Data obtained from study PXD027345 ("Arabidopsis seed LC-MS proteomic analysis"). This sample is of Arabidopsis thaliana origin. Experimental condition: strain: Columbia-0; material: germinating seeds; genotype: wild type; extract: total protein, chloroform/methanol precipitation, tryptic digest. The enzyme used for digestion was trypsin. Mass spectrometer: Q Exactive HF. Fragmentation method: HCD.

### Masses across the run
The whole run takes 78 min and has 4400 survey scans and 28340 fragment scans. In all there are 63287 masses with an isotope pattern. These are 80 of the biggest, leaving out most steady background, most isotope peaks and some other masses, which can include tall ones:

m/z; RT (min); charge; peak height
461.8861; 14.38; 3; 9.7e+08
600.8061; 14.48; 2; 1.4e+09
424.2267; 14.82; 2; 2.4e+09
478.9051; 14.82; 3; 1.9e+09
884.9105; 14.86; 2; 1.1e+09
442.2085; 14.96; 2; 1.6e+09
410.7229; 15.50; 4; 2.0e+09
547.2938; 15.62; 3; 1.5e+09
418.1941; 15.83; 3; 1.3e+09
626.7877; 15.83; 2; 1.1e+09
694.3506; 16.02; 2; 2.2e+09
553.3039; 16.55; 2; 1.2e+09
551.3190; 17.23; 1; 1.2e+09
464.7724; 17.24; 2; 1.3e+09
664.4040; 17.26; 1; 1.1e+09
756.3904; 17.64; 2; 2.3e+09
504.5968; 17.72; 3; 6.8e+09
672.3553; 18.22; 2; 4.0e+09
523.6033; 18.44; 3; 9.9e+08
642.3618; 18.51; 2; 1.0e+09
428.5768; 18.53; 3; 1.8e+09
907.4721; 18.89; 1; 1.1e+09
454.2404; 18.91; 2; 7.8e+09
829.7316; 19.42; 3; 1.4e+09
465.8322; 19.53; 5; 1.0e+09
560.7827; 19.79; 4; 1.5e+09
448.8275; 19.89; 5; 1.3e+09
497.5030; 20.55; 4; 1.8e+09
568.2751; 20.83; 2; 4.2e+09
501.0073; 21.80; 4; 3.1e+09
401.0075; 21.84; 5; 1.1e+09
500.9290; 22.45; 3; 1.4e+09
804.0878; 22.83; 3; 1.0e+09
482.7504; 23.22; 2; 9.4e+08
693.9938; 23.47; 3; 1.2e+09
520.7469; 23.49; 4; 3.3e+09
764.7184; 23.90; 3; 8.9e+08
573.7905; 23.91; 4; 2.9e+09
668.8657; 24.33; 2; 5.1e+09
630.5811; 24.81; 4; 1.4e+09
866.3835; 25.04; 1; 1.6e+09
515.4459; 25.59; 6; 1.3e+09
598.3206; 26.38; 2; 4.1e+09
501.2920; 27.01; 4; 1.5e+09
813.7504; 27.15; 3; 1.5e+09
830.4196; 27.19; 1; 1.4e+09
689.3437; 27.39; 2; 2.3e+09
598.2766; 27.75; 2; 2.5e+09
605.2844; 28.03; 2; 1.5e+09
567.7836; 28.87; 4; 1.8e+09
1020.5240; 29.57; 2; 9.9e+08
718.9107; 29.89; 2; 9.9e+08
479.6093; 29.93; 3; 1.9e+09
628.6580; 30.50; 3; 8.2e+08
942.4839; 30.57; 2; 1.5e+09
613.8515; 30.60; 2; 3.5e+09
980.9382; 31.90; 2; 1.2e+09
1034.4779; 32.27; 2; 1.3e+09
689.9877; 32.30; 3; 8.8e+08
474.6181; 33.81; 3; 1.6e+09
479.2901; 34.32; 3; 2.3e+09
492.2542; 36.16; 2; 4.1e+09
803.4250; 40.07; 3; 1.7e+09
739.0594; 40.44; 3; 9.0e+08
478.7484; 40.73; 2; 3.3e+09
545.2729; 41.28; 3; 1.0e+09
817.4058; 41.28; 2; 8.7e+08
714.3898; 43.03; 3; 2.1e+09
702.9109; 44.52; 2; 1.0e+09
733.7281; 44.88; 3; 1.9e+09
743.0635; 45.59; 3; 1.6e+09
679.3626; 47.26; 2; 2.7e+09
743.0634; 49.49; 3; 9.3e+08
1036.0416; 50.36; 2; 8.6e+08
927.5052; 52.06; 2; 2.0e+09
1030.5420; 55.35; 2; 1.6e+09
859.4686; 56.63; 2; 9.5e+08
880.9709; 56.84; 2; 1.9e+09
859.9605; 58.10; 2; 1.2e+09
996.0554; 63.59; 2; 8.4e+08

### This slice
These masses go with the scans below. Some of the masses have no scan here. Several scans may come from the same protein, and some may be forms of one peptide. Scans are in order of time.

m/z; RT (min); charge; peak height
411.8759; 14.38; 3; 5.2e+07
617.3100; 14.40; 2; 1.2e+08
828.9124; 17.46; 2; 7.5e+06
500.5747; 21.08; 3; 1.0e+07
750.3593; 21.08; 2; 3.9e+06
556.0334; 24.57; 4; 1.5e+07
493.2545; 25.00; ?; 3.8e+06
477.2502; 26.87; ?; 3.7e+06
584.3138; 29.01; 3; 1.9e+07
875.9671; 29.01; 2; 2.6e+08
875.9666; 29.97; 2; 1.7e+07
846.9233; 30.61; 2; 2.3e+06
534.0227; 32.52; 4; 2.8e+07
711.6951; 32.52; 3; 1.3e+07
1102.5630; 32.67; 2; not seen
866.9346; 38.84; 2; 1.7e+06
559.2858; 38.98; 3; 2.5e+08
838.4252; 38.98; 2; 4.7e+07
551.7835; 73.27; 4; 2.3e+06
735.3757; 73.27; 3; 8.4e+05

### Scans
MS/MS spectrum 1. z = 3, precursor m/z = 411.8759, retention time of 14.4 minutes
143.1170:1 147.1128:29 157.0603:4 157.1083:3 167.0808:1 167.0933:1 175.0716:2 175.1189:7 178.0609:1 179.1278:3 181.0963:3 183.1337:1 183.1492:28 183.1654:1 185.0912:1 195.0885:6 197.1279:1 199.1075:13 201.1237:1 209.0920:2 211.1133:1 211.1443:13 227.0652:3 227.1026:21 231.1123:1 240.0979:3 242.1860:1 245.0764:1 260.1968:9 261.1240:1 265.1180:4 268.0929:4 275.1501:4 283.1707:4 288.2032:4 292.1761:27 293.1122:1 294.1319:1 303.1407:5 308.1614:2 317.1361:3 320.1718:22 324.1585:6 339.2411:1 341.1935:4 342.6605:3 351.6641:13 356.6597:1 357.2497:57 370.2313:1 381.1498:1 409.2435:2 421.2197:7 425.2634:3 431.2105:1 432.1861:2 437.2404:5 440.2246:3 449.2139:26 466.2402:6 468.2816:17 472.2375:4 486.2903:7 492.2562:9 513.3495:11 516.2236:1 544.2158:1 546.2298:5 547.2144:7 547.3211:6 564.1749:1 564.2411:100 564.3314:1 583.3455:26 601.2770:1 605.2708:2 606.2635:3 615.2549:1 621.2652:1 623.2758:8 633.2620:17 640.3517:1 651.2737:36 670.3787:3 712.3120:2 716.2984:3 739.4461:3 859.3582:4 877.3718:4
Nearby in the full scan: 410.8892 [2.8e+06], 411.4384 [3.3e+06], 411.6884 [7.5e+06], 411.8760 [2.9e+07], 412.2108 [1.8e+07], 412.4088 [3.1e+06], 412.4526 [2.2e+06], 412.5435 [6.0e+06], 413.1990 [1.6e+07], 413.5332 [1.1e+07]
Labelled peaks: 147.1128 is y_1, 260.1968 is y_2, 357.2497 is y_3, 179.1278 is y_3++, 486.2903 is y_4, 583.3455 is y_5, 292.1761 is y_5++, 670.3787 is y_6, 320.1718 is b_2, 449.2139 is b_3, 564.2411 is b_4, 651.2737 is b_5, 877.3718 is b_7, 242.1860 is y_2-H2O, 339.2411 is y_3-H2O, 468.2816 is y_4-H2O, 283.1707 is y_5-H2O++, 432.1861 is b_3-NH3, 546.2298 is b_4-H2O, 547.2144 is b_4-NH3, 633.2620 is b_5-H2O, 317.1361 is b_5-H2O++, 859.3582 is b_7-H2O, 421.2197 is a_3, 623.2758 is a_5, 167.0808 is internal-SP-H2O, 183.1492 is internal-PI-CO, 185.0912 is internal-SP, 199.1075 is internal-PE-CO, 209.0920 is internal-PE-H2O, 211.1443 is internal-PI, 227.0652 is internal-ED-H2O, 227.1026 is internal-PE, 245.0764 is internal-ED, 265.1180 is internal-YE-CO, 293.1122 is internal-YE, 437.2404 is internal-PEPI
Candidates, best first: {"RYEDSPEPIK": "high"}

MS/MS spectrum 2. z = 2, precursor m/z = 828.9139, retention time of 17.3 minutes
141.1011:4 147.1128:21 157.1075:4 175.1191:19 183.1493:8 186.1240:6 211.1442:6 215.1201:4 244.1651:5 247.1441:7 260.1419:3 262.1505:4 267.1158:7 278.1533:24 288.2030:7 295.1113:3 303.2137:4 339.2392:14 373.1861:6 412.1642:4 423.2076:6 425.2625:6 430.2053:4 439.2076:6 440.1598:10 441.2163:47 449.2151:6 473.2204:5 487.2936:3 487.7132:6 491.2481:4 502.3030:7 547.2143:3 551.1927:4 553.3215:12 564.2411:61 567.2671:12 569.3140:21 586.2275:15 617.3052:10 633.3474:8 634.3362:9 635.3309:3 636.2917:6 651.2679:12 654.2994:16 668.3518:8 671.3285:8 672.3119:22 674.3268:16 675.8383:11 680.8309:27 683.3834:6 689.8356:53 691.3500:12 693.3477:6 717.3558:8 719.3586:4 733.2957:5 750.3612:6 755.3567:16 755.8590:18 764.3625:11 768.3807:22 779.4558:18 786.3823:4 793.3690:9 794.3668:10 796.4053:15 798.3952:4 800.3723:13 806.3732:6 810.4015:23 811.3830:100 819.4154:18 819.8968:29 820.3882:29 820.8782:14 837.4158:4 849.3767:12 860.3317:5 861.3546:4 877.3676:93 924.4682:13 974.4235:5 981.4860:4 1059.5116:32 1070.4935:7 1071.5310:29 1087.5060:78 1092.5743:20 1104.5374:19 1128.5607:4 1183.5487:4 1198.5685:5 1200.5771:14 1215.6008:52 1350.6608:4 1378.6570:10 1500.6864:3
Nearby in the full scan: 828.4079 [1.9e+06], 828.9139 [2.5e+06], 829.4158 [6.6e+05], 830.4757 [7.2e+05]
Labelled peaks: 147.1128 is y_1, 278.1533 is y_2, 441.2163 is y_3, 569.3140 is y_4, 779.4558 is y_6, 1092.5743 is y_9, 750.3612 is y_12++, 449.2151 is b_3, 564.2411 is b_4, 651.2679 is b_5, 877.3676 is b_7, 974.4235 is b_8, 487.7132 is b_8++, 1087.5060 is b_9, 1215.6008 is b_10, 1378.6570 is b_11, 689.8356 is b_11++, 755.3567 is b_12++, 260.1419 is y_2-H2O, 423.2076 is y_3-H2O, 547.2143 is b_4-NH3, 1198.5685 is b_10-NH3, 680.8309 is b_11-H2O++, 849.3767 is a_7, 1059.5116 is a_9, 1350.6608 is a_11, 819.8968 is p-NH3++, 183.1493 is internal-PI-CO, 211.1442 is internal-PI, 267.1158 is internal-YM-CO, 295.1113 is internal-YM, 339.2392 is internal-PIK, 502.3030 is internal-PIKY, 633.3474 is internal-PIKYM, 755.8590 is b_12++ M+1
Candidates, best first: {"RYEDSPEPIKYMK isolated at M+1": "high"}

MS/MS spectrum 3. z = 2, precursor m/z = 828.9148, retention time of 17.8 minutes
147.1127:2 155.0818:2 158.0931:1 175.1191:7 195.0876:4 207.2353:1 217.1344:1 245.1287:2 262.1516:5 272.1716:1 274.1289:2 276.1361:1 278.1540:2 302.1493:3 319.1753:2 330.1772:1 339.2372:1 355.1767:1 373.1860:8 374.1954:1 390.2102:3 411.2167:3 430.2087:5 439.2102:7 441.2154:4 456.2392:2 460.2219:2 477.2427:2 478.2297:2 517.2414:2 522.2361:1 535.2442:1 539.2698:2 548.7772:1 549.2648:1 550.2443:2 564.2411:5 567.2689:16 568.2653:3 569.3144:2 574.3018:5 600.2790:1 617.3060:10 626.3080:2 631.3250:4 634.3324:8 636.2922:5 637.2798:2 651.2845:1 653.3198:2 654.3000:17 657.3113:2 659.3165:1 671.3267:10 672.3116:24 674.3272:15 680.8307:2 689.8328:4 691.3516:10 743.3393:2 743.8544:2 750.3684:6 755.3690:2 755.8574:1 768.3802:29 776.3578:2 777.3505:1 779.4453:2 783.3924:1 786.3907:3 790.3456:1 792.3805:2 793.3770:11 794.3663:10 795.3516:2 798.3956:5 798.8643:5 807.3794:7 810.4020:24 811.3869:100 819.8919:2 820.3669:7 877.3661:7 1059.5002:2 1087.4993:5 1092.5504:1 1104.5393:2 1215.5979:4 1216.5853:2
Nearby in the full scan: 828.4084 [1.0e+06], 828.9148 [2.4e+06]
Labelled peaks: 147.1127 is y_1, 278.1540 is y_2, 441.2154 is y_3, 569.3144 is y_4, 779.4453 is y_6, 750.3684 is y_12++, 564.2411 is b_4, 651.2845 is b_5, 877.3661 is b_7, 1087.4993 is b_9, 1215.5979 is b_10, 689.8328 is b_11++, 755.3690 is b_12++, 535.2442 is b_9-H2O++, 680.8307 is b_11-H2O++, 819.8919 is p-NH3++
Candidates, best first: {"RYEDSPEPIKYMK isolated at M+1": "medium"}

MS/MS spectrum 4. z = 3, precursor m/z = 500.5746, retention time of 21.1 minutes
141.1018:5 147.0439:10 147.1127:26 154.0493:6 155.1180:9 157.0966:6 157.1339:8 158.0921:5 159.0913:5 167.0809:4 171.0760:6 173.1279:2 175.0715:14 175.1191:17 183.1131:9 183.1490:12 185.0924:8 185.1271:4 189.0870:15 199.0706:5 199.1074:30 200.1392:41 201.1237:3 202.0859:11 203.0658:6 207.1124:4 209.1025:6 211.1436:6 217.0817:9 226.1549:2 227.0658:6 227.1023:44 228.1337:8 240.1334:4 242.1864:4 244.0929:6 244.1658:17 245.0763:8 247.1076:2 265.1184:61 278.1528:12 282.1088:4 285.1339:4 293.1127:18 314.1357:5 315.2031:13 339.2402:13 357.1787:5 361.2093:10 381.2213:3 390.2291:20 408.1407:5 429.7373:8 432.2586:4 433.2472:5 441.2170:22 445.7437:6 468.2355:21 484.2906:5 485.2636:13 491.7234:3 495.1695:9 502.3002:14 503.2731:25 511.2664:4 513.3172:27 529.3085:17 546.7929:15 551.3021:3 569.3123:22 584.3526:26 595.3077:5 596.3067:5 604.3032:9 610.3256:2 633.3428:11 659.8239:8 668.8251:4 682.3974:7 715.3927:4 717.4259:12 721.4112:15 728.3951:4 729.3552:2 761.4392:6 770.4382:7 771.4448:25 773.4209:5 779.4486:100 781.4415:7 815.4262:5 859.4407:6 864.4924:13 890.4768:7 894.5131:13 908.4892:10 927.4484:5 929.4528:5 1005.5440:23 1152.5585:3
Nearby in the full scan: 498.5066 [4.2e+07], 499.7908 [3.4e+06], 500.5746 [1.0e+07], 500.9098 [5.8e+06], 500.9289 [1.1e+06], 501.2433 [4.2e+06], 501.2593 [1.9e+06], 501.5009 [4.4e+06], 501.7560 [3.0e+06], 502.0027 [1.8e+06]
Labelled peaks: 147.1127 is y_1, 278.1528 is y_2, 441.2170 is y_3, 569.3123 is y_4, 682.3974 is y_5, 779.4486 is y_6, 390.2291 is y_6++, 908.4892 is y_7, 1005.5440 is y_8, 503.2731 is y_8++, 546.7929 is y_9++, 604.3032 is y_10++, 668.8251 is y_11++, 293.1127 is b_2, 408.1407 is b_3, 495.1695 is b_4, 551.3021 is y_4-H2O, 890.4768 is y_7-H2O, 445.7437 is y_7-H2O++, 659.8239 is y_11-H2O++, 265.1184 is a_2, 314.1357 is internal-SPE, 339.2402 is internal-PIK, 502.3002 is internal-PIKY, 633.3428 is internal-PIKYM, 728.3951 is internal-PEPIKY
Candidates, best first: {"YEDSPEPIKYMK": "high"}

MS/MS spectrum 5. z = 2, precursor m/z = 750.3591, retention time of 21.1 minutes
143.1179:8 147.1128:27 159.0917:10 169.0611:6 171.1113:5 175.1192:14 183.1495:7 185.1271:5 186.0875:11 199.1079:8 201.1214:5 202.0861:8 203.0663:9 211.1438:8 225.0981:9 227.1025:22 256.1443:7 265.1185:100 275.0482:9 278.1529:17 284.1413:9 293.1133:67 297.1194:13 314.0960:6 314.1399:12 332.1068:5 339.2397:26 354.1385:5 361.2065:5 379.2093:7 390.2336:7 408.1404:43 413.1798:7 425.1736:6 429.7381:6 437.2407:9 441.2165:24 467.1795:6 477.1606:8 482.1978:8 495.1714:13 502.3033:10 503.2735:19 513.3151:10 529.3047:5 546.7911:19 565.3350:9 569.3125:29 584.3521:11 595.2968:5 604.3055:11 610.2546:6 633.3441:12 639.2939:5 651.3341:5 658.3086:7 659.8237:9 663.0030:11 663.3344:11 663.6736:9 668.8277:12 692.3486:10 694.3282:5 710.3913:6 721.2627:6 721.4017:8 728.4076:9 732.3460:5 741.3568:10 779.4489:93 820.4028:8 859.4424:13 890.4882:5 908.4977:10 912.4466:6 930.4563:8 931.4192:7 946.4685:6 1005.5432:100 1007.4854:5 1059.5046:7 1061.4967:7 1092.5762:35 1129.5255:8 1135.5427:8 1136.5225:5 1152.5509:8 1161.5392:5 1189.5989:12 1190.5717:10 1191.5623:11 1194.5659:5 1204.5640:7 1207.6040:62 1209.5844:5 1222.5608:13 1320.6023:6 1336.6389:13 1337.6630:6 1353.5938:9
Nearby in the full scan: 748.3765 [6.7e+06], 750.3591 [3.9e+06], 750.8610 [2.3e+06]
The same neutral mass as scan 4, at another charge and at about the same time. The peaks in common include scan 4's y_4, y_6, y_7, y_8, y_8++, y_9++, y_10++ and y_11++.
Labelled peaks: 147.1128 is y_1, 278.1529 is y_2, 441.2165 is y_3, 569.3125 is y_4, 779.4489 is y_6, 908.4977 is y_7, 1005.5432 is y_8, 503.2735 is y_8++, 1092.5762 is y_9, 546.7911 is y_9++, 1207.6040 is y_10, 604.3055 is y_10++, 1336.6389 is y_11, 668.8277 is y_11++, 293.1133 is b_2, 408.1404 is b_3, 495.1714 is b_4, 721.2627 is b_6, 1059.5046 is b_9, 1222.5608 is b_10, 1353.5938 is b_11, 890.4882 is y_7-H2O, 1189.5989 is y_10-H2O, 1190.5717 is y_10-NH3, 595.2968 is y_10-H2O++, 659.8237 is y_11-H2O++, 477.1606 is b_4-H2O, 1204.5640 is b_10-H2O, 265.1185 is a_2, 467.1795 is a_4, 1194.5659 is a_10, 741.3568 is p-H2O++, 183.1495 is internal-PI-CO, 199.1079 is internal-PE-CO, 203.0663 is internal-DS, 211.1438 is internal-PI, 227.1025 is internal-PE, 314.0960 is internal-EDS-H2O, 332.1068 is internal-EDS, 339.2397 is internal-PIK, 437.2407 is internal-PEPI, 502.3033 is internal-PIKY, 565.3350 is internal-PEPIK, 633.3441 is internal-PIKYM
Candidates, best first: {"YEDSPEPIKYMK": "high"}

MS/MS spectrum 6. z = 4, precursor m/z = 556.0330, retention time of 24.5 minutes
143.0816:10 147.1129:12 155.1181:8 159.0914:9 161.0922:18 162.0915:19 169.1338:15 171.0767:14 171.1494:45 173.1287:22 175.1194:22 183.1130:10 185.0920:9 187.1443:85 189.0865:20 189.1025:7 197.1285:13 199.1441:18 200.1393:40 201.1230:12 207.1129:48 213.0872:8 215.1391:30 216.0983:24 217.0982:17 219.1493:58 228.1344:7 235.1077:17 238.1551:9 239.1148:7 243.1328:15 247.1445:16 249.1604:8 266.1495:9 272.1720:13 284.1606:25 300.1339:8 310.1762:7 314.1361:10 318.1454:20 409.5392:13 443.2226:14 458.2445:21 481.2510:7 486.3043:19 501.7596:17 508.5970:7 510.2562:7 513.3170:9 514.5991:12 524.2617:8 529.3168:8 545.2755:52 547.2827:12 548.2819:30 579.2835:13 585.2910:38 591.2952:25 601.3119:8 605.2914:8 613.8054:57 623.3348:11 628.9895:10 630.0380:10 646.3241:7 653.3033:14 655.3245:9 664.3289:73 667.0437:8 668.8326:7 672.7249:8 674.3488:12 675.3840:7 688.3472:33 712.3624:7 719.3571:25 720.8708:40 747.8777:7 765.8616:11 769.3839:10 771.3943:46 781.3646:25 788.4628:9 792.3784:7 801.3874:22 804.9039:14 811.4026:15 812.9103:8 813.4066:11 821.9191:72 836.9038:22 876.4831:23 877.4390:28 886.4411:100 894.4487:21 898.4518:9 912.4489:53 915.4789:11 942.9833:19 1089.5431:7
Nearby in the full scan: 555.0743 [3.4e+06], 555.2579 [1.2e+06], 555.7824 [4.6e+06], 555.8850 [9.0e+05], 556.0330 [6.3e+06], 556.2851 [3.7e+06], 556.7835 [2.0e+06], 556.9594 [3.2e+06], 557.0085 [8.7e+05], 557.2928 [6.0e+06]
Labelled peaks: 547.2827 is y_5, 675.3840 is y_6, 788.4628 is y_7, 765.8616 is y_13++, 801.3874 is y_14++, 836.9038 is y_15++, 247.1445 is b_2, 894.4487 is b_16++, 200.1393 is y_2-H2O, 201.1230 is y_2-NH3, 769.3839 is y_14-CH4SO++, 792.3784 is y_14-H2O++, 804.9039 is y_15-CH4SO++, 219.1493 is a_2, 548.2819 is y_5 M+1
Candidates, best first: {"FVTSLAADM(+15.99)DDHILKNQSKA isolated at M+1": "fairly high"}

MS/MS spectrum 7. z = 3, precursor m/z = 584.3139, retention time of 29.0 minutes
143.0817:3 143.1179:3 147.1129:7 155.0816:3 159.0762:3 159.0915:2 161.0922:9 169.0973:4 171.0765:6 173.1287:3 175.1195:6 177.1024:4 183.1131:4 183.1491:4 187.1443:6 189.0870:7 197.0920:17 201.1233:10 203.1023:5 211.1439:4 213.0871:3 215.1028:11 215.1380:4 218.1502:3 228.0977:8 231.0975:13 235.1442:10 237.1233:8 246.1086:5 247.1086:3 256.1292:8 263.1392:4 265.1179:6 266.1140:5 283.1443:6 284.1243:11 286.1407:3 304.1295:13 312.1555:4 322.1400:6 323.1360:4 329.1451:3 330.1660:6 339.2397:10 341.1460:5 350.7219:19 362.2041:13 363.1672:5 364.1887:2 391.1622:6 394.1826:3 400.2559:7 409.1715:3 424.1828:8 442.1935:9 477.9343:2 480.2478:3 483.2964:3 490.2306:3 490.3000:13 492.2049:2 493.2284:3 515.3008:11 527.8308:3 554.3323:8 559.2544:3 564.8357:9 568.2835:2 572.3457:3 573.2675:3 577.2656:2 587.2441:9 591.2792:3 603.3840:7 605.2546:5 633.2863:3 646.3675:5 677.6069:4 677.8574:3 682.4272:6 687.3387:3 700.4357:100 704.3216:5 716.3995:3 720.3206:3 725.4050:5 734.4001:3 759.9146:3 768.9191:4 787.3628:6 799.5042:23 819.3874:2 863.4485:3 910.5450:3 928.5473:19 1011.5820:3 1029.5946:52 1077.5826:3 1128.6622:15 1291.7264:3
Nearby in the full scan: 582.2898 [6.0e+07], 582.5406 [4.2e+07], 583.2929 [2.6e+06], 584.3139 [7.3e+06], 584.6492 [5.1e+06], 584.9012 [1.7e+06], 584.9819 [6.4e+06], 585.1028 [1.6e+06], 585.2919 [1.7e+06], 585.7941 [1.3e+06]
Labelled peaks: 147.1129 is y_1, 218.1502 is y_2, 362.2041 is y_4, 490.3000 is y_5, 603.3840 is y_6, 700.4357 is y_7, 350.7219 is y_7++, 799.5042 is y_8, 400.2559 is y_8++, 928.5473 is y_9, 1029.5946 is y_10, 515.3008 is y_10++, 1128.6622 is y_11, 564.8357 is y_11++, 1291.7264 is y_12, 646.3675 is y_12++, 725.4050 is y_14++, 768.9191 is y_15++, 215.1028 is b_2, 201.1233 is y_2-NH3, 682.4272 is y_7-H2O, 910.5450 is y_9-H2O, 1011.5820 is y_10-H2O, 716.3995 is y_14-H2O++, 759.9146 is y_15-H2O++, 197.0920 is b_2-H2O, 284.1243 is b_3-H2O, 341.1460 is b_4-H2O, 442.1935 is b_5-H2O, 605.2546 is b_6-H2O, 704.3216 is b_7-H2O, 159.0762 is internal-GT, 161.0922 is internal-TS-CO, 171.0765 is internal-TS-H2O, 183.1491 is internal-PL-CO, 189.0870 is internal-TS, 203.1023 is internal-TE-CO, 211.1439 is internal-PL, 213.0871 is internal-TE-H2O, 228.0977 is internal-TSG-H2O, 231.0975 is internal-TE, 235.1442 is internal-YV-CO, 237.1233 is internal-TY-CO, 246.1086 is internal-TSG, 247.1086 is internal-TY-H2O, 263.1392 is internal-YV, 265.1179 is internal-TY, 304.1295 is internal-GTY-H2O, 312.1555 is internal-VTE-H2O, 322.1400 is internal-GTY, 330.1660 is internal-VTE, 339.2397 is internal-PLK, 364.1887 is internal-TYV, 409.1715 is internal-SGTY, 483.2964 is internal-PLKGS, 493.2284 is internal-YVTE, 554.3323 is internal-PLKGSA
Candidates, best first: {"(+42.01)-ATSGTYVTEVPLKGSAK": "high"}

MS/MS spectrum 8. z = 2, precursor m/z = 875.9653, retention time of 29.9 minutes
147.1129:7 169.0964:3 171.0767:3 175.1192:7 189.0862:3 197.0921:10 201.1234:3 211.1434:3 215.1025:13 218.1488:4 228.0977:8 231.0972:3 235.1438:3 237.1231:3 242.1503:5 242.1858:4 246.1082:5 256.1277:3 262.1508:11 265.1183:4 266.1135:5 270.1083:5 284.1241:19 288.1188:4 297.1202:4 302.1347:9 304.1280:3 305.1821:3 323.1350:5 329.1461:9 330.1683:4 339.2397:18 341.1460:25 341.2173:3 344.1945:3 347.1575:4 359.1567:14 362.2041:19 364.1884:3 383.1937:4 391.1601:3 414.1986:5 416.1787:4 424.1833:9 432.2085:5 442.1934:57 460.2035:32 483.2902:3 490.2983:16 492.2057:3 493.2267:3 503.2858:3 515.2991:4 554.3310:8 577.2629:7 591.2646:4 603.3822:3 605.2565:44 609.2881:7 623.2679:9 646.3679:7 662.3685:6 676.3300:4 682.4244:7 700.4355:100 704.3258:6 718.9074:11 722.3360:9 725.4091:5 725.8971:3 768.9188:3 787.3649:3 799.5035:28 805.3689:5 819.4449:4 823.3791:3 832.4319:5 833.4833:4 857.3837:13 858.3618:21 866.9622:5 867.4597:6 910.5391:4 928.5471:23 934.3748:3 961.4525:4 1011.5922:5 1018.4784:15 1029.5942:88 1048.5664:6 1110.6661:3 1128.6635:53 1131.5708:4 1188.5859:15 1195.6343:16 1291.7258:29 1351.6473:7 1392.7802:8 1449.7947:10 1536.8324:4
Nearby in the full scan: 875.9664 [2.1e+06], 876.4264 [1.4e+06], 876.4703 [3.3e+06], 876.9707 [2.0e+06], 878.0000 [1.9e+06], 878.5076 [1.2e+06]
Same neutral mass as scan 7, at another charge. Shared peaks include scan 7's y_8, y_9, y_10, y_10++, y_11, y_12, y_12++ and y_15++.
Labelled peaks: 147.1129 is y_1, 218.1488 is y_2, 305.1821 is y_3, 362.2041 is y_4, 490.2983 is y_5, 603.3822 is y_6, 700.4355 is y_7, 799.5035 is y_8, 928.5471 is y_9, 1029.5942 is y_10, 515.2991 is y_10++, 1128.6635 is y_11, 1291.7258 is y_12, 646.3679 is y_12++, 1392.7802 is y_13, 1449.7947 is y_14, 1536.8324 is y_15, 768.9188 is y_15++, 819.4449 is y_16++, 215.1025 is b_2, 302.1347 is b_3, 359.1567 is b_4, 460.2035 is b_5, 623.2679 is b_6, 722.3360 is b_7, 823.3791 is b_8, 201.1234 is y_2-NH3, 344.1945 is y_4-H2O, 682.4244 is y_7-H2O, 910.5391 is y_9-H2O, 1011.5922 is y_10-H2O, 197.0921 is b_2-H2O, 284.1241 is b_3-H2O, 341.1460 is b_4-H2O, 442.1934 is b_5-H2O, 605.2565 is b_6-H2O, 704.3258 is b_7-H2O, 805.3689 is b_8-H2O, 432.2085 is a_5, 866.9622 is p-H2O++, 867.4597 is p-NH3++, 171.0767 is internal-TS-H2O, 189.0862 is internal-TS, 211.1434 is internal-PL, 228.0977 is internal-TSG-H2O, 231.0972 is internal-TE, 237.1231 is internal-TY-CO, 242.1858 is internal-LK, 246.1082 is internal-TSG, 265.1183 is internal-TY, 330.1683 is internal-VTE, 339.2397 is internal-PLK, 347.1575 is internal-TSGT, 364.1884 is internal-TYV, 483.2902 is internal-PLKGS, 493.2267 is internal-YVTE, 554.3310 is internal-PLKGSA
Candidates, best first: {"(+42.01)-ATSGTYVTEVPLKGSAK": "high"}

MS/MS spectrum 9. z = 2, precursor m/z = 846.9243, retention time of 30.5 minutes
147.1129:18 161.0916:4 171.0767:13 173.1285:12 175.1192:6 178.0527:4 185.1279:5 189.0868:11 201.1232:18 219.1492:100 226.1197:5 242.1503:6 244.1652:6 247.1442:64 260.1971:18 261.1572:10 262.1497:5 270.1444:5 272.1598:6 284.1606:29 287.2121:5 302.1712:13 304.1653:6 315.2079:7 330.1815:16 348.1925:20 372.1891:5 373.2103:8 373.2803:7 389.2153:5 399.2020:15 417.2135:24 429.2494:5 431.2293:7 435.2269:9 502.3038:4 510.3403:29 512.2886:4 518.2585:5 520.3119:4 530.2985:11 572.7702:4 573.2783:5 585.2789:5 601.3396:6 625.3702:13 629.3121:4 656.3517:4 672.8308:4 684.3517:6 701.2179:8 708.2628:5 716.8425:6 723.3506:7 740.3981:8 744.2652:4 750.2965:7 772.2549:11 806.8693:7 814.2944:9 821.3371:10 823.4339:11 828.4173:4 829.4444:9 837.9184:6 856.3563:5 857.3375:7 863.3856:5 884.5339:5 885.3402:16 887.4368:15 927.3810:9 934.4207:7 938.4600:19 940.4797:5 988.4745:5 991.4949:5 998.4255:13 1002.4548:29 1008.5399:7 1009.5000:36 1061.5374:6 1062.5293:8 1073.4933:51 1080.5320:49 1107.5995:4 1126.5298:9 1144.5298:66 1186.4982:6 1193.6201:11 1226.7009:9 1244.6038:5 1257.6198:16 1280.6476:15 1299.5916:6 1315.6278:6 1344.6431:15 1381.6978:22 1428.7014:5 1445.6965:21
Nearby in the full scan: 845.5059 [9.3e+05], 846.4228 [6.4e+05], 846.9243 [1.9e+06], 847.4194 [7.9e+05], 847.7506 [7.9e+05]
Labelled peaks: 147.1129 is y_1, 260.1971 is y_2, 373.2803 is y_3, 510.3403 is y_4, 625.3702 is y_5, 740.3981 is y_6, 887.4368 is y_7, 1002.4548 is y_8, 1073.4933 is y_9, 1144.5298 is y_10, 572.7702 is y_10++, 1257.6198 is y_11, 629.3121 is y_11++, 1344.6431 is y_12, 672.8308 is y_12++, 1445.6965 is y_13, 723.3506 is y_13++, 247.1442 is b_2, 348.1925 is b_3, 435.2269 is b_4, 823.4339 is y_7-CH4SO, 938.4600 is y_8-CH4SO, 1009.5000 is y_9-CH4SO, 1080.5320 is y_10-CH4SO, 1126.5298 is y_10-H2O, 1193.6201 is y_11-CH4SO, 1280.6476 is y_12-CH4SO, 1381.6978 is y_13-CH4SO, 330.1815 is b_3-H2O, 417.2135 is b_4-H2O, 530.2985 is b_5-H2O, 601.3396 is b_6-H2O, 219.1492 is a_2, 161.0916 is internal-TS-CO, 171.0767 is internal-TS-H2O, 173.1285 is internal-VT-CO, 185.1279 is internal-LA, 189.0868 is internal-TS, 201.1232 is internal-VT, 272.1598 is internal-SLA, 284.1606 is internal-TSL-H2O, 302.1712 is internal-TSL, 373.2103 is internal-TSLA
Candidates, best first: {"FVTSLAADM(+15.99)DDHILK isolated at M+1": "high"}

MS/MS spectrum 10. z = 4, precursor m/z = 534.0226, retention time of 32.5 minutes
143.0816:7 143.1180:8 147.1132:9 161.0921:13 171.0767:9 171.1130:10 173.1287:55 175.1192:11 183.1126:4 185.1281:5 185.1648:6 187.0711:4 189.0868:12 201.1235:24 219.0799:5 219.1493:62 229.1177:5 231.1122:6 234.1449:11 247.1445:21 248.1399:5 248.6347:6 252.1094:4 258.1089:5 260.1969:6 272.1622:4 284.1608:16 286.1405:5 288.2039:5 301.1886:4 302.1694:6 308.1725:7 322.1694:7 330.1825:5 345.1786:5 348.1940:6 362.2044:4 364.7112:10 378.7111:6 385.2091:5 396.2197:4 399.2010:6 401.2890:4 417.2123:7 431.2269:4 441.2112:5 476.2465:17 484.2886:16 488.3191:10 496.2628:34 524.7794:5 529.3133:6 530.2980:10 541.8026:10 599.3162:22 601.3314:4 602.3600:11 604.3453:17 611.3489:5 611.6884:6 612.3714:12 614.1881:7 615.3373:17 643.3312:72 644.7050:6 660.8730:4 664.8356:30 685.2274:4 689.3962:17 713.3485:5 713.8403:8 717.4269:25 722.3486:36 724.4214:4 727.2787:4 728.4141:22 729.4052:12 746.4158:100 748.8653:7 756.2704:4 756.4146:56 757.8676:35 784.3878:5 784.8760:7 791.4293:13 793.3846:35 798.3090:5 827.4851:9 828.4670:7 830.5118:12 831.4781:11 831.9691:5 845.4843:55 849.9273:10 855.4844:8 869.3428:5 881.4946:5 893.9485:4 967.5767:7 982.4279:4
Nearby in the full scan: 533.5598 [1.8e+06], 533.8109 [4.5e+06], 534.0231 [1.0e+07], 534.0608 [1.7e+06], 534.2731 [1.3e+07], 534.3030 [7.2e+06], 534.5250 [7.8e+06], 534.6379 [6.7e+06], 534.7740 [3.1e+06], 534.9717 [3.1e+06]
Labelled peaks: 147.1132 is y_1, 234.1449 is y_2, 362.2044 is y_3, 476.2465 is y_4, 604.3453 is y_5, 717.4269 is y_6, 830.5118 is y_7, 967.5767 is y_8, 484.2886 is y_8++, 541.8026 is y_9++, 599.3162 is y_10++, 664.8356 is y_11++, 722.3486 is y_12++, 757.8676 is y_13++, 793.3846 is y_14++, 849.9273 is y_15++, 247.1445 is b_2, 348.1940 is b_3, 345.1786 is y_3-NH3, 713.3485 is y_12-H2O++, 713.8403 is y_12-NH3++, 748.8653 is y_13-H2O++, 784.3878 is y_14-H2O++, 784.8760 is y_14-NH3++, 330.1825 is b_3-H2O, 417.2123 is b_4-H2O, 530.2980 is b_5-H2O, 601.3314 is b_6-H2O, 219.1493 is a_2, 258.1089 is internal-AAD, 272.1622 is internal-SLA, 284.1608 is internal-TSL-H2O, 302.1694 is internal-TSL
Candidates, best first: {"FVTSLAADMDDHILKNQSK": "high"}
Probably co-isolated: NRPQFLVGSNSLLR, charge 3, m/z 534.30; its peaks: 175.1192 is y_1, 288.2039 is y_2, 401.2890 is y_3, 488.3191 is y_4, 496.2628 is b_4, 602.3600 is y_5, 643.3312 is b_5, 689.3962 is y_6, 746.4158 is y_7, 756.4146 is b_6, 845.4843 is y_8, 855.4844 is b_7

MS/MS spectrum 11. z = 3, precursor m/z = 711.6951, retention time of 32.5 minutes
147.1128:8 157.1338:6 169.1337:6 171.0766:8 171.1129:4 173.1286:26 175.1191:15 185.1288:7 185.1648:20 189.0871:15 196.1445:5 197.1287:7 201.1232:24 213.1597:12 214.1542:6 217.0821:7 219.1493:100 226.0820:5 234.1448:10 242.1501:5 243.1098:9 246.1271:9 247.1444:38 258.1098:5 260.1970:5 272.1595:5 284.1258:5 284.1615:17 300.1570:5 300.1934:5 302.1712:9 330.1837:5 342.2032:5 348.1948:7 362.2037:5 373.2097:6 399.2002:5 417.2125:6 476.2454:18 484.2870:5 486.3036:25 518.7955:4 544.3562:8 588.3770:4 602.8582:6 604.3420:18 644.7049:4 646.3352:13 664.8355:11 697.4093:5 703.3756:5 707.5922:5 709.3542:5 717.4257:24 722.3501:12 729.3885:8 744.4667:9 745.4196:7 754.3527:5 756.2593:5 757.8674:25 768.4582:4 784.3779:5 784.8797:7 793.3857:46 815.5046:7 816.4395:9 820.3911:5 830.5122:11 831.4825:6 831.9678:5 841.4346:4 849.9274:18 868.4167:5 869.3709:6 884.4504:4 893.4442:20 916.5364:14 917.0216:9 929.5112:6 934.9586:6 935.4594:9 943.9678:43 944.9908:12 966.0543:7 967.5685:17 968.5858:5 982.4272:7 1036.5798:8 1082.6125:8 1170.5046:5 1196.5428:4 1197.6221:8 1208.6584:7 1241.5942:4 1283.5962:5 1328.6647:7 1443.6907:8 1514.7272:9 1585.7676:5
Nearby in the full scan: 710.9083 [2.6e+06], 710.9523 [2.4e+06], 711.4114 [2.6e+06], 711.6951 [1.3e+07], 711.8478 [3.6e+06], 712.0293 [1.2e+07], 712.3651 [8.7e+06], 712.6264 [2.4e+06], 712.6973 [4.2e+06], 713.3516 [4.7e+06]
Same neutral mass as scan 10, in a different charge state and at about the same time. The peaks in common include that scan's y_7, y_8, y_8++, y_11++, y_12++, y_13++, y_14++ and y_15++.
Labelled peaks: 147.1128 is y_1, 234.1448 is y_2, 362.2037 is y_3, 476.2454 is y_4, 604.3420 is y_5, 717.4257 is y_6, 830.5122 is y_7, 967.5685 is y_8, 484.2870 is y_8++, 1197.6221 is y_10, 1328.6647 is y_11, 664.8355 is y_11++, 1443.6907 is y_12, 722.3501 is y_12++, 1514.7272 is y_13, 757.8674 is y_13++, 1585.7676 is y_14, 793.3857 is y_14++, 849.9274 is y_15++, 893.4442 is y_16++, 943.9678 is y_17++, 247.1444 is b_2, 348.1948 is b_3, 784.3779 is y_14-H2O++, 784.8797 is y_14-NH3++, 934.9586 is y_17-H2O++, 935.4594 is y_17-NH3++, 330.1837 is b_3-H2O, 417.2125 is b_4-H2O, 219.1493 is a_2, 157.1338 is internal-LA-CO, 171.0766 is internal-TS-H2O, 173.1286 is internal-VT-CO, 185.1288 is internal-LA, 189.0871 is internal-TS, 201.1232 is internal-VT, 243.1098 is internal-NQ, 258.1098 is internal-AAD, 272.1595 is internal-SLA, 284.1615 is internal-TSL-H2O, 302.1712 is internal-TSL, 373.2097 is internal-TSLA
Candidates, best first: {"FVTSLAADMDDHILKNQSK": "high"}

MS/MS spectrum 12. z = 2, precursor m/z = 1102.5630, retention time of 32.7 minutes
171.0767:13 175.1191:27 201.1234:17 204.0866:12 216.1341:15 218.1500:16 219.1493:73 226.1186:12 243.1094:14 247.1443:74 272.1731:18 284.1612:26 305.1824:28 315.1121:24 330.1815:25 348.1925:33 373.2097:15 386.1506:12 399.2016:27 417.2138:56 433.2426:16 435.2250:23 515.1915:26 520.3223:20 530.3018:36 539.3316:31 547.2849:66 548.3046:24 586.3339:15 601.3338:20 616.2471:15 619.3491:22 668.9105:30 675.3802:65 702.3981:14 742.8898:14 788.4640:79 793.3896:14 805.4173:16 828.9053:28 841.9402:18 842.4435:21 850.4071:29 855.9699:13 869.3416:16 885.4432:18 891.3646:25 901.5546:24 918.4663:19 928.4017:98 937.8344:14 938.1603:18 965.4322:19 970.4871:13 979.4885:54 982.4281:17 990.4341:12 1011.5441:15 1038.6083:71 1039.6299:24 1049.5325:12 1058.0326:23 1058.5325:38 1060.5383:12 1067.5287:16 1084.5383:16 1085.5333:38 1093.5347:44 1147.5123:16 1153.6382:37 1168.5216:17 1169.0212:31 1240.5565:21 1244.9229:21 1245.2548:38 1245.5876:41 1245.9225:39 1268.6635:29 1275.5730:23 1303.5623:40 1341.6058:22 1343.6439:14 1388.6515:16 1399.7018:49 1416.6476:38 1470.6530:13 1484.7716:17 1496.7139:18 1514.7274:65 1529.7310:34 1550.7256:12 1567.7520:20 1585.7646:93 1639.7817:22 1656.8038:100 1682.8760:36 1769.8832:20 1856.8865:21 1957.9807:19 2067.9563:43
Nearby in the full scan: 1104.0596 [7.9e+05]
Relative to scan 11, the neutral mass is about 71.05 Da heavier. Recurring here: that scan's b_2 and b_3. Shifted by that mass: scan 11's y_3 to 433.2426 (y_4 here), y_4 to 547.2849 (y_5 here), y_5 to 675.3802 (y_6 here), y_6 to 788.4640 (y_7 here), y_7 to 901.5546 (y_8 here).
Labelled peaks: 218.1500 is y_2, 305.1824 is y_3, 433.2426 is y_4, 547.2849 is y_5, 675.3802 is y_6, 788.4640 is y_7, 901.5546 is y_8, 1038.6083 is y_9, 1153.6382 is y_10, 1268.6635 is y_11, 1399.7018 is y_12, 1514.7274 is y_13, 1585.7646 is y_14, 793.3896 is y_14++, 1656.8038 is y_15, 828.9053 is y_15++, 1769.8832 is y_16, 885.4432 is y_16++, 1957.9807 is y_18, 979.4885 is y_18++, 247.1443 is b_2, 348.1925 is b_3, 435.2250 is b_4, 548.3046 is b_5, 619.3491 is b_6, 805.4173 is b_8, 1303.5623 is b_12, 1416.6476 is b_13, 1529.7310 is b_14, 1058.0326 is b_19++, 201.1234 is y_2-NH3, 1496.7139 is y_13-H2O, 1567.7520 is y_14-H2O, 1639.7817 is y_15-NH3, 970.4871 is y_18-H2O++, 330.1815 is b_3-H2O, 417.2138 is b_4-H2O, 530.3018 is b_5-H2O, 601.3338 is b_6-H2O, 219.1493 is a_2, 1275.5730 is a_12, 1388.6515 is a_13, 216.1341 is internal-SK, 243.1094 is internal-NQ, 373.2097 is internal-TSLA, 1058.5325 is b_19++ M+1
Candidates, best first: {"FVTSLAADMDDHILKNQSKA": "high"}

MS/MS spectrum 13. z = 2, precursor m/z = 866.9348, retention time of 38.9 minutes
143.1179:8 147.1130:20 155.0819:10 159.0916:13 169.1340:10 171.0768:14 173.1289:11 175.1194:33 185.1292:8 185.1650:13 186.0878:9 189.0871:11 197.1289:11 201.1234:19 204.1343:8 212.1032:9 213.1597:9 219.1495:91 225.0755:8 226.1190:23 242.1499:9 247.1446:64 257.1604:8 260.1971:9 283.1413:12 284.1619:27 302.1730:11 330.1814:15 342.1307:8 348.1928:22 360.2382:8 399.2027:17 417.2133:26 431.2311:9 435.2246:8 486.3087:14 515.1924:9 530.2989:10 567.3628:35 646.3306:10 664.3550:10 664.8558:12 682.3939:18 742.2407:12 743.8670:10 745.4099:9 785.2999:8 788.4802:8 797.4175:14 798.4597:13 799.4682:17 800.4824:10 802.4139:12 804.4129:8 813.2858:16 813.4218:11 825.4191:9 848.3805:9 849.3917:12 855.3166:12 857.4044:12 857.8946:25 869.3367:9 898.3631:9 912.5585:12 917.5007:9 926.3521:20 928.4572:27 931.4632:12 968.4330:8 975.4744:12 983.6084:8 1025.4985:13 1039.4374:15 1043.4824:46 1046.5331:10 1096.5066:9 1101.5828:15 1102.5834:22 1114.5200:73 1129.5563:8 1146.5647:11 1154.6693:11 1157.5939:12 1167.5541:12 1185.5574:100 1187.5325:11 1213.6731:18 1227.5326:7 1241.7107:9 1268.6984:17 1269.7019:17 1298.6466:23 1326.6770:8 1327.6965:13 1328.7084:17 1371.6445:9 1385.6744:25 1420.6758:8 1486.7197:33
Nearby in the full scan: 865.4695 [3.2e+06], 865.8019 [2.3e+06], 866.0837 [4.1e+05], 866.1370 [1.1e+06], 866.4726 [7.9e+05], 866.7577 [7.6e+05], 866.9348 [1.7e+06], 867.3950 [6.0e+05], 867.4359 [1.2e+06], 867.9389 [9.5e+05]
Relative to scan 10, the neutral mass is about 400.21 Da lighter. Shared peaks include scan 10's b_2, b_3 and y_1. Shifted by that mass: scan 10's y_8 to 567.3628 (y_4 here).
Labelled peaks: 147.1130 is y_1, 260.1971 is y_2, 567.3628 is y_4, 682.3939 is y_5, 797.4175 is y_6, 928.4572 is y_7, 1043.4824 is y_8, 1114.5200 is y_9, 1185.5574 is y_10, 1298.6466 is y_11, 1385.6744 is y_12, 1486.7197 is y_13, 743.8670 is y_13++, 247.1446 is b_2, 348.1928 is b_3, 435.2246 is b_4, 1096.5066 is y_9-H2O, 1167.5541 is y_10-H2O, 330.1814 is b_3-H2O, 417.2133 is b_4-H2O, 530.2989 is b_5-H2O, 219.1495 is a_2, 171.0768 is internal-TS-H2O, 173.1289 is internal-VT-CO, 185.1292 is internal-LA, 189.0871 is internal-TS, 201.1234 is internal-VT, 284.1619 is internal-TSL-H2O, 302.1730 is internal-TSL
Candidates, best first: {"FVTSLAADMDDH(+57.02)ILK": "medium"}

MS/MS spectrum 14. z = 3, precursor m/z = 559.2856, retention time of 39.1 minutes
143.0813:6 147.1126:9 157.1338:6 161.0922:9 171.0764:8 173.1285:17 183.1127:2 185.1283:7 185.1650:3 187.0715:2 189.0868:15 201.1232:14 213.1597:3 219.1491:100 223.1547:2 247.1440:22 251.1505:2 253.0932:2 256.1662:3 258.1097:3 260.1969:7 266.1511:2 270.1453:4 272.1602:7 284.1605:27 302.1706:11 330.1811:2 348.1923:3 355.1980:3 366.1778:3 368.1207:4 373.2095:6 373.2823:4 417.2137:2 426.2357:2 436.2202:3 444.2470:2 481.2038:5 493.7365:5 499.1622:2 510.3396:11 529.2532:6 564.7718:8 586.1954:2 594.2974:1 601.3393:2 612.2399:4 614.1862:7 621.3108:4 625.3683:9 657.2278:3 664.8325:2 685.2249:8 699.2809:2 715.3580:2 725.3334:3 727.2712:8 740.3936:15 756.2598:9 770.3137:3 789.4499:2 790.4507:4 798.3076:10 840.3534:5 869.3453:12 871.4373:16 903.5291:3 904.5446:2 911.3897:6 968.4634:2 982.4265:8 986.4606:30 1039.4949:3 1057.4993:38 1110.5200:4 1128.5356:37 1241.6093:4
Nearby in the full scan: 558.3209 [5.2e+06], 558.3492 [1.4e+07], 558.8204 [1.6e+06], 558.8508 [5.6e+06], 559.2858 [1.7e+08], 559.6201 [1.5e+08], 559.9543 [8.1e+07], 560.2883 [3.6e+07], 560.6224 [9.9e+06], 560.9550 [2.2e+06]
Against scan 10, this peptide measures about 457.23 Da lighter. Recurring here: that scan's b_2, b_3 and y_1. Moved by the same mass, divided by the ion's charge: scan 10's y_6 to 260.1969 (y_2 here), y_7 to 373.2823 (y_3 here), y_8 to 510.3396 (y_4 here), y_11++ to 436.2202 (y_7++ here), y_12++ to 493.7365 (y_8++ here).
Labelled peaks: 147.1126 is y_1, 260.1969 is y_2, 373.2823 is y_3, 510.3396 is y_4, 625.3683 is y_5, 740.3936 is y_6, 871.4373 is y_7, 436.2202 is y_7++, 986.4606 is y_8, 493.7365 is y_8++, 1057.4993 is y_9, 529.2532 is y_9++, 1128.5356 is y_10, 564.7718 is y_10++, 1241.6093 is y_11, 621.3108 is y_11++, 664.8325 is y_12++, 715.3580 is y_13++, 247.1440 is b_2, 348.1923 is b_3, 1039.4949 is y_9-H2O, 1110.5200 is y_10-H2O, 330.1811 is b_3-H2O, 417.2137 is b_4-H2O, 601.3393 is b_6-H2O, 219.1491 is a_2, 143.0813 is internal-AA, 157.1338 is internal-LA-CO, 161.0922 is internal-TS-CO, 171.0764 is internal-TS-H2O, 173.1285 is internal-VT-CO, 183.1127 is internal-VT-H2O, 185.1283 is internal-LA, 187.0715 is internal-AD, 189.0868 is internal-TS, 201.1232 is internal-VT, 223.1547 is internal-HI-CO, 251.1505 is internal-HI, 253.0932 is internal-DH, 256.1662 is internal-LAA, 258.1097 is internal-AAD, 272.1602 is internal-SLA, 284.1605 is internal-TSL-H2O, 302.1706 is internal-TSL, 366.1778 is internal-DHI, 368.1207 is internal-DDH, 373.2095 is internal-TSLA, 481.2038 is internal-DDHI, 499.1622 is internal-MDDH
Candidates, best first: {"FVTSLAADMDDHILK": "high"}

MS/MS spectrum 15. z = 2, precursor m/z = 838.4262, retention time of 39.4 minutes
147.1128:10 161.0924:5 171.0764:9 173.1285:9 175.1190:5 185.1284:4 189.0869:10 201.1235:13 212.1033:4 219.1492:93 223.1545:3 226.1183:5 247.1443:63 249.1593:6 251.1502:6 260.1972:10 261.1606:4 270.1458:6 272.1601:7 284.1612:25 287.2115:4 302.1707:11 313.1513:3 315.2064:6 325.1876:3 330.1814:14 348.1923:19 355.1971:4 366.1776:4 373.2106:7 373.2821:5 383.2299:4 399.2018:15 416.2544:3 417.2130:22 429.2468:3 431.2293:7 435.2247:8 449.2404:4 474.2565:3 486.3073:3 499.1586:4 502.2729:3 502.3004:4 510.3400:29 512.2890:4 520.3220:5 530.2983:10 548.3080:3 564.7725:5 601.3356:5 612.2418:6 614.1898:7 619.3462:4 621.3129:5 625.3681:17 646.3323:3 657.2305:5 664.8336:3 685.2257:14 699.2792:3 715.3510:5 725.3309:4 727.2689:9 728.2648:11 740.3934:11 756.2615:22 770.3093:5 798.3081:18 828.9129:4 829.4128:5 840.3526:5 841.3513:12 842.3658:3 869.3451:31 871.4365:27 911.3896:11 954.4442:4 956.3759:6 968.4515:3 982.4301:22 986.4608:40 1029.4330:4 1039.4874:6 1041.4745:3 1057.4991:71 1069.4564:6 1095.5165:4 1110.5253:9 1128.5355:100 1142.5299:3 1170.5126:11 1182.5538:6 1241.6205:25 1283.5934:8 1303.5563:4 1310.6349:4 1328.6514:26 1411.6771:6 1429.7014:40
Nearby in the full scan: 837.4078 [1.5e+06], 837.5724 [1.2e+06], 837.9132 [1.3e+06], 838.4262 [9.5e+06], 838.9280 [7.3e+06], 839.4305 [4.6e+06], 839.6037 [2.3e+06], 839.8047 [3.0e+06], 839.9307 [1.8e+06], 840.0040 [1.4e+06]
The same neutral mass as scan 14, at another charge and at about the same time. Shared peaks include scan 14's y_8, y_9, y_10, y_10++, y_11, y_11++, y_12++ and y_13++.
Labelled peaks: 147.1128 is y_1, 260.1972 is y_2, 373.2821 is y_3, 510.3400 is y_4, 625.3681 is y_5, 740.3934 is y_6, 871.4365 is y_7, 986.4608 is y_8, 1057.4991 is y_9, 1128.5355 is y_10, 564.7725 is y_10++, 1241.6205 is y_11, 621.3129 is y_11++, 1328.6514 is y_12, 664.8336 is y_12++, 1429.7014 is y_13, 715.3510 is y_13++, 247.1443 is b_2, 348.1923 is b_3, 435.2247 is b_4, 548.3080 is b_5, 619.3462 is b_6, 1303.5563 is b_12, 968.4515 is y_8-H2O, 1039.4874 is y_9-H2O, 1110.5253 is y_10-H2O, 1310.6349 is y_12-H2O, 1411.6771 is y_13-H2O, 330.1814 is b_3-H2O, 417.2130 is b_4-H2O, 530.2983 is b_5-H2O, 601.3356 is b_6-H2O, 219.1492 is a_2, 829.4128 is p-H2O++, 161.0924 is internal-TS-CO, 171.0764 is internal-TS-H2O, 173.1285 is internal-VT-CO, 185.1284 is internal-LA, 189.0869 is internal-TS, 201.1235 is internal-VT, 223.1545 is internal-HI-CO, 251.1502 is internal-HI, 272.1601 is internal-SLA, 284.1612 is internal-TSL-H2O, 302.1707 is internal-TSL, 366.1776 is internal-DHI, 373.2106 is internal-TSLA, 499.1586 is internal-MDDH
Candidates, best first: {"FVTSLAADMDDHILK": "high"}

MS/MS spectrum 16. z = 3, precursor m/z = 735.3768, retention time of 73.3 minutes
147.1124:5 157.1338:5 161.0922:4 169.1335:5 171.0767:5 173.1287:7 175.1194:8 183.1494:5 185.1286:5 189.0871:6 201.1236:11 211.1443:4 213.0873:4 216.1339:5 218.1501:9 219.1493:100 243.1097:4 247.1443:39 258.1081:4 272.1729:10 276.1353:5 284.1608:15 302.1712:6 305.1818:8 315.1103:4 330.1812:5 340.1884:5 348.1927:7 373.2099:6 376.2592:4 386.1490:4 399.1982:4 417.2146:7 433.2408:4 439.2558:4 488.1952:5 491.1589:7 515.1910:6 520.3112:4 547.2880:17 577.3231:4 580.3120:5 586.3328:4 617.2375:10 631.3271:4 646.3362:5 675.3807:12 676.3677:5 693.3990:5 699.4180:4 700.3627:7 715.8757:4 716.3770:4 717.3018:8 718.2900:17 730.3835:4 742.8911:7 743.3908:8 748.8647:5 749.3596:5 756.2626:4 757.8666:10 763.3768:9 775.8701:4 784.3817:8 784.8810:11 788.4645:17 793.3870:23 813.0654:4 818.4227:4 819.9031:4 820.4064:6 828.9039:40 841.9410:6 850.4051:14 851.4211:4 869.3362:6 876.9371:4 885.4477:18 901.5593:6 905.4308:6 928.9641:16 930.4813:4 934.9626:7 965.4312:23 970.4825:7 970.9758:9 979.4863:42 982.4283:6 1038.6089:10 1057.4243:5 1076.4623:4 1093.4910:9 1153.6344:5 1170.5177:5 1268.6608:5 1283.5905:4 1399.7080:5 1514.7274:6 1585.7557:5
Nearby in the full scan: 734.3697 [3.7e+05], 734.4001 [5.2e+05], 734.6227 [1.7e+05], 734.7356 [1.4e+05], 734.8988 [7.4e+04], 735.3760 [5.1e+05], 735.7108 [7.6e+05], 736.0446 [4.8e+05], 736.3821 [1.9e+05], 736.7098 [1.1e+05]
The same neutral mass as scan 12, at another charge, but 41 min later. Shared peaks include that scan's y_11, y_12, y_13, y_14, y_14++, y_15++, y_16++ and y_18++.
Labelled peaks: 218.1501 is y_2, 305.1818 is y_3, 433.2408 is y_4, 547.2880 is y_5, 675.3807 is y_6, 788.4645 is y_7, 1038.6089 is y_9, 1153.6344 is y_10, 577.3231 is y_10++, 1268.6608 is y_11, 1399.7080 is y_12, 1514.7274 is y_13, 757.8666 is y_13++, 1585.7557 is y_14, 793.3870 is y_14++, 828.9039 is y_15++, 885.4477 is y_16++, 928.9641 is y_17++, 979.4863 is y_18++, 247.1443 is b_2, 348.1927 is b_3, 201.1236 is y_2-NH3, 748.8647 is y_13-H2O++, 749.3596 is y_13-NH3++, 784.3817 is y_14-H2O++, 784.8810 is y_14-NH3++, 819.9031 is y_15-H2O++, 876.9371 is y_16-NH3++, 970.4825 is y_18-H2O++, 970.9758 is y_18-NH3++, 330.1812 is b_3-H2O, 417.2146 is b_4-H2O, 820.4064 is b_15-H2O++, 219.1493 is a_2, 157.1338 is internal-LA-CO, 161.0922 is internal-TS-CO, 171.0767 is internal-TS-H2O, 185.1286 is internal-LA, 189.0871 is internal-TS, 216.1339 is internal-SK, 243.1097 is internal-NQ, 258.1081 is internal-AAD, 284.1608 is internal-TSL-H2O, 302.1712 is internal-TSL, 373.2099 is internal-TSLA
Candidates, best first: {"FVTSLAADMDDHILKNQSKA": "high"}

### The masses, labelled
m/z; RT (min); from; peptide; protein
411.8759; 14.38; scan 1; RYEDSPEPIK; a variant or close relative of F10B6.35 (Q9LQT7)
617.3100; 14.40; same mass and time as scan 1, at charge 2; RYEDSPEPIK; a variant or close relative of F10B6.35 (Q9LQT7)
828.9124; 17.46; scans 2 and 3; RYEDSPEPIKYMK isolated at M+1; a variant or close relative of F10B6.35 (Q9LQT7)
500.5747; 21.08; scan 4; YEDSPEPIKYMK; a variant or close relative of F10B6.35 (Q9LQT7)
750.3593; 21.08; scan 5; YEDSPEPIKYMK; a variant or close relative of F10B6.35 (Q9LQT7)
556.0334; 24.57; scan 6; FVTSLAADM(+15.99)DDHILKNQSKA isolated at M+1; a variant or close relative of F10B6.35 (Q9LQT7)
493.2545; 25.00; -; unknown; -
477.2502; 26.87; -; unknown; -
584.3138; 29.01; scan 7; (+42.01)-ATSGTYVTEVPLKGSAK; a variant or close relative of F10B6.35 (Q9LQT7)
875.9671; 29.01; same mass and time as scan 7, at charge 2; (+42.01)-ATSGTYVTEVPLKGSAK; a variant or close relative of F10B6.35 (Q9LQT7)
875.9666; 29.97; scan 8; (+42.01)-ATSGTYVTEVPLKGSAK; a variant or close relative of F10B6.35 (Q9LQT7)
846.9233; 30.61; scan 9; FVTSLAADM(+15.99)DDHILK isolated at M+1; a variant or close relative of F10B6.35 (Q9LQT7)
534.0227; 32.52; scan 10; FVTSLAADMDDHILKNQSK; a variant or close relative of F10B6.35 (Q9LQT7)
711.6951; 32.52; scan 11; FVTSLAADMDDHILKNQSK; a variant or close relative of F10B6.35 (Q9LQT7)
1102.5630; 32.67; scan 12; FVTSLAADMDDHILKNQSKA; a variant or close relative of F10B6.35 (Q9LQT7)
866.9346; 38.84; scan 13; FVTSLAADMDDH(+57.02)ILK (uncertain); a variant or close relative of F10B6.35 (Q9LQT7), if the peptide is right
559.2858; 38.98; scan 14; FVTSLAADMDDHILK; a variant or close relative of F10B6.35 (Q9LQT7)
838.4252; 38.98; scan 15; FVTSLAADMDDHILK; a variant or close relative of F10B6.35 (Q9LQT7)
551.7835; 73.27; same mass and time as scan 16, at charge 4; FVTSLAADMDDHILKNQSKA; a variant or close relative of F10B6.35 (Q9LQT7)
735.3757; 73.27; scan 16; FVTSLAADMDDHILKNQSKA; a variant or close relative of F10B6.35 (Q9LQT7)

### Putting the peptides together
- Scans 1, 2, 4, 5, 6, 7, 8, 9, 10, 11, 12, 14, 15 and 16: 7 peptides of F10B6.35 (Q9LQT7) or of its close relatives. Scans 3 and 13 may belong here too.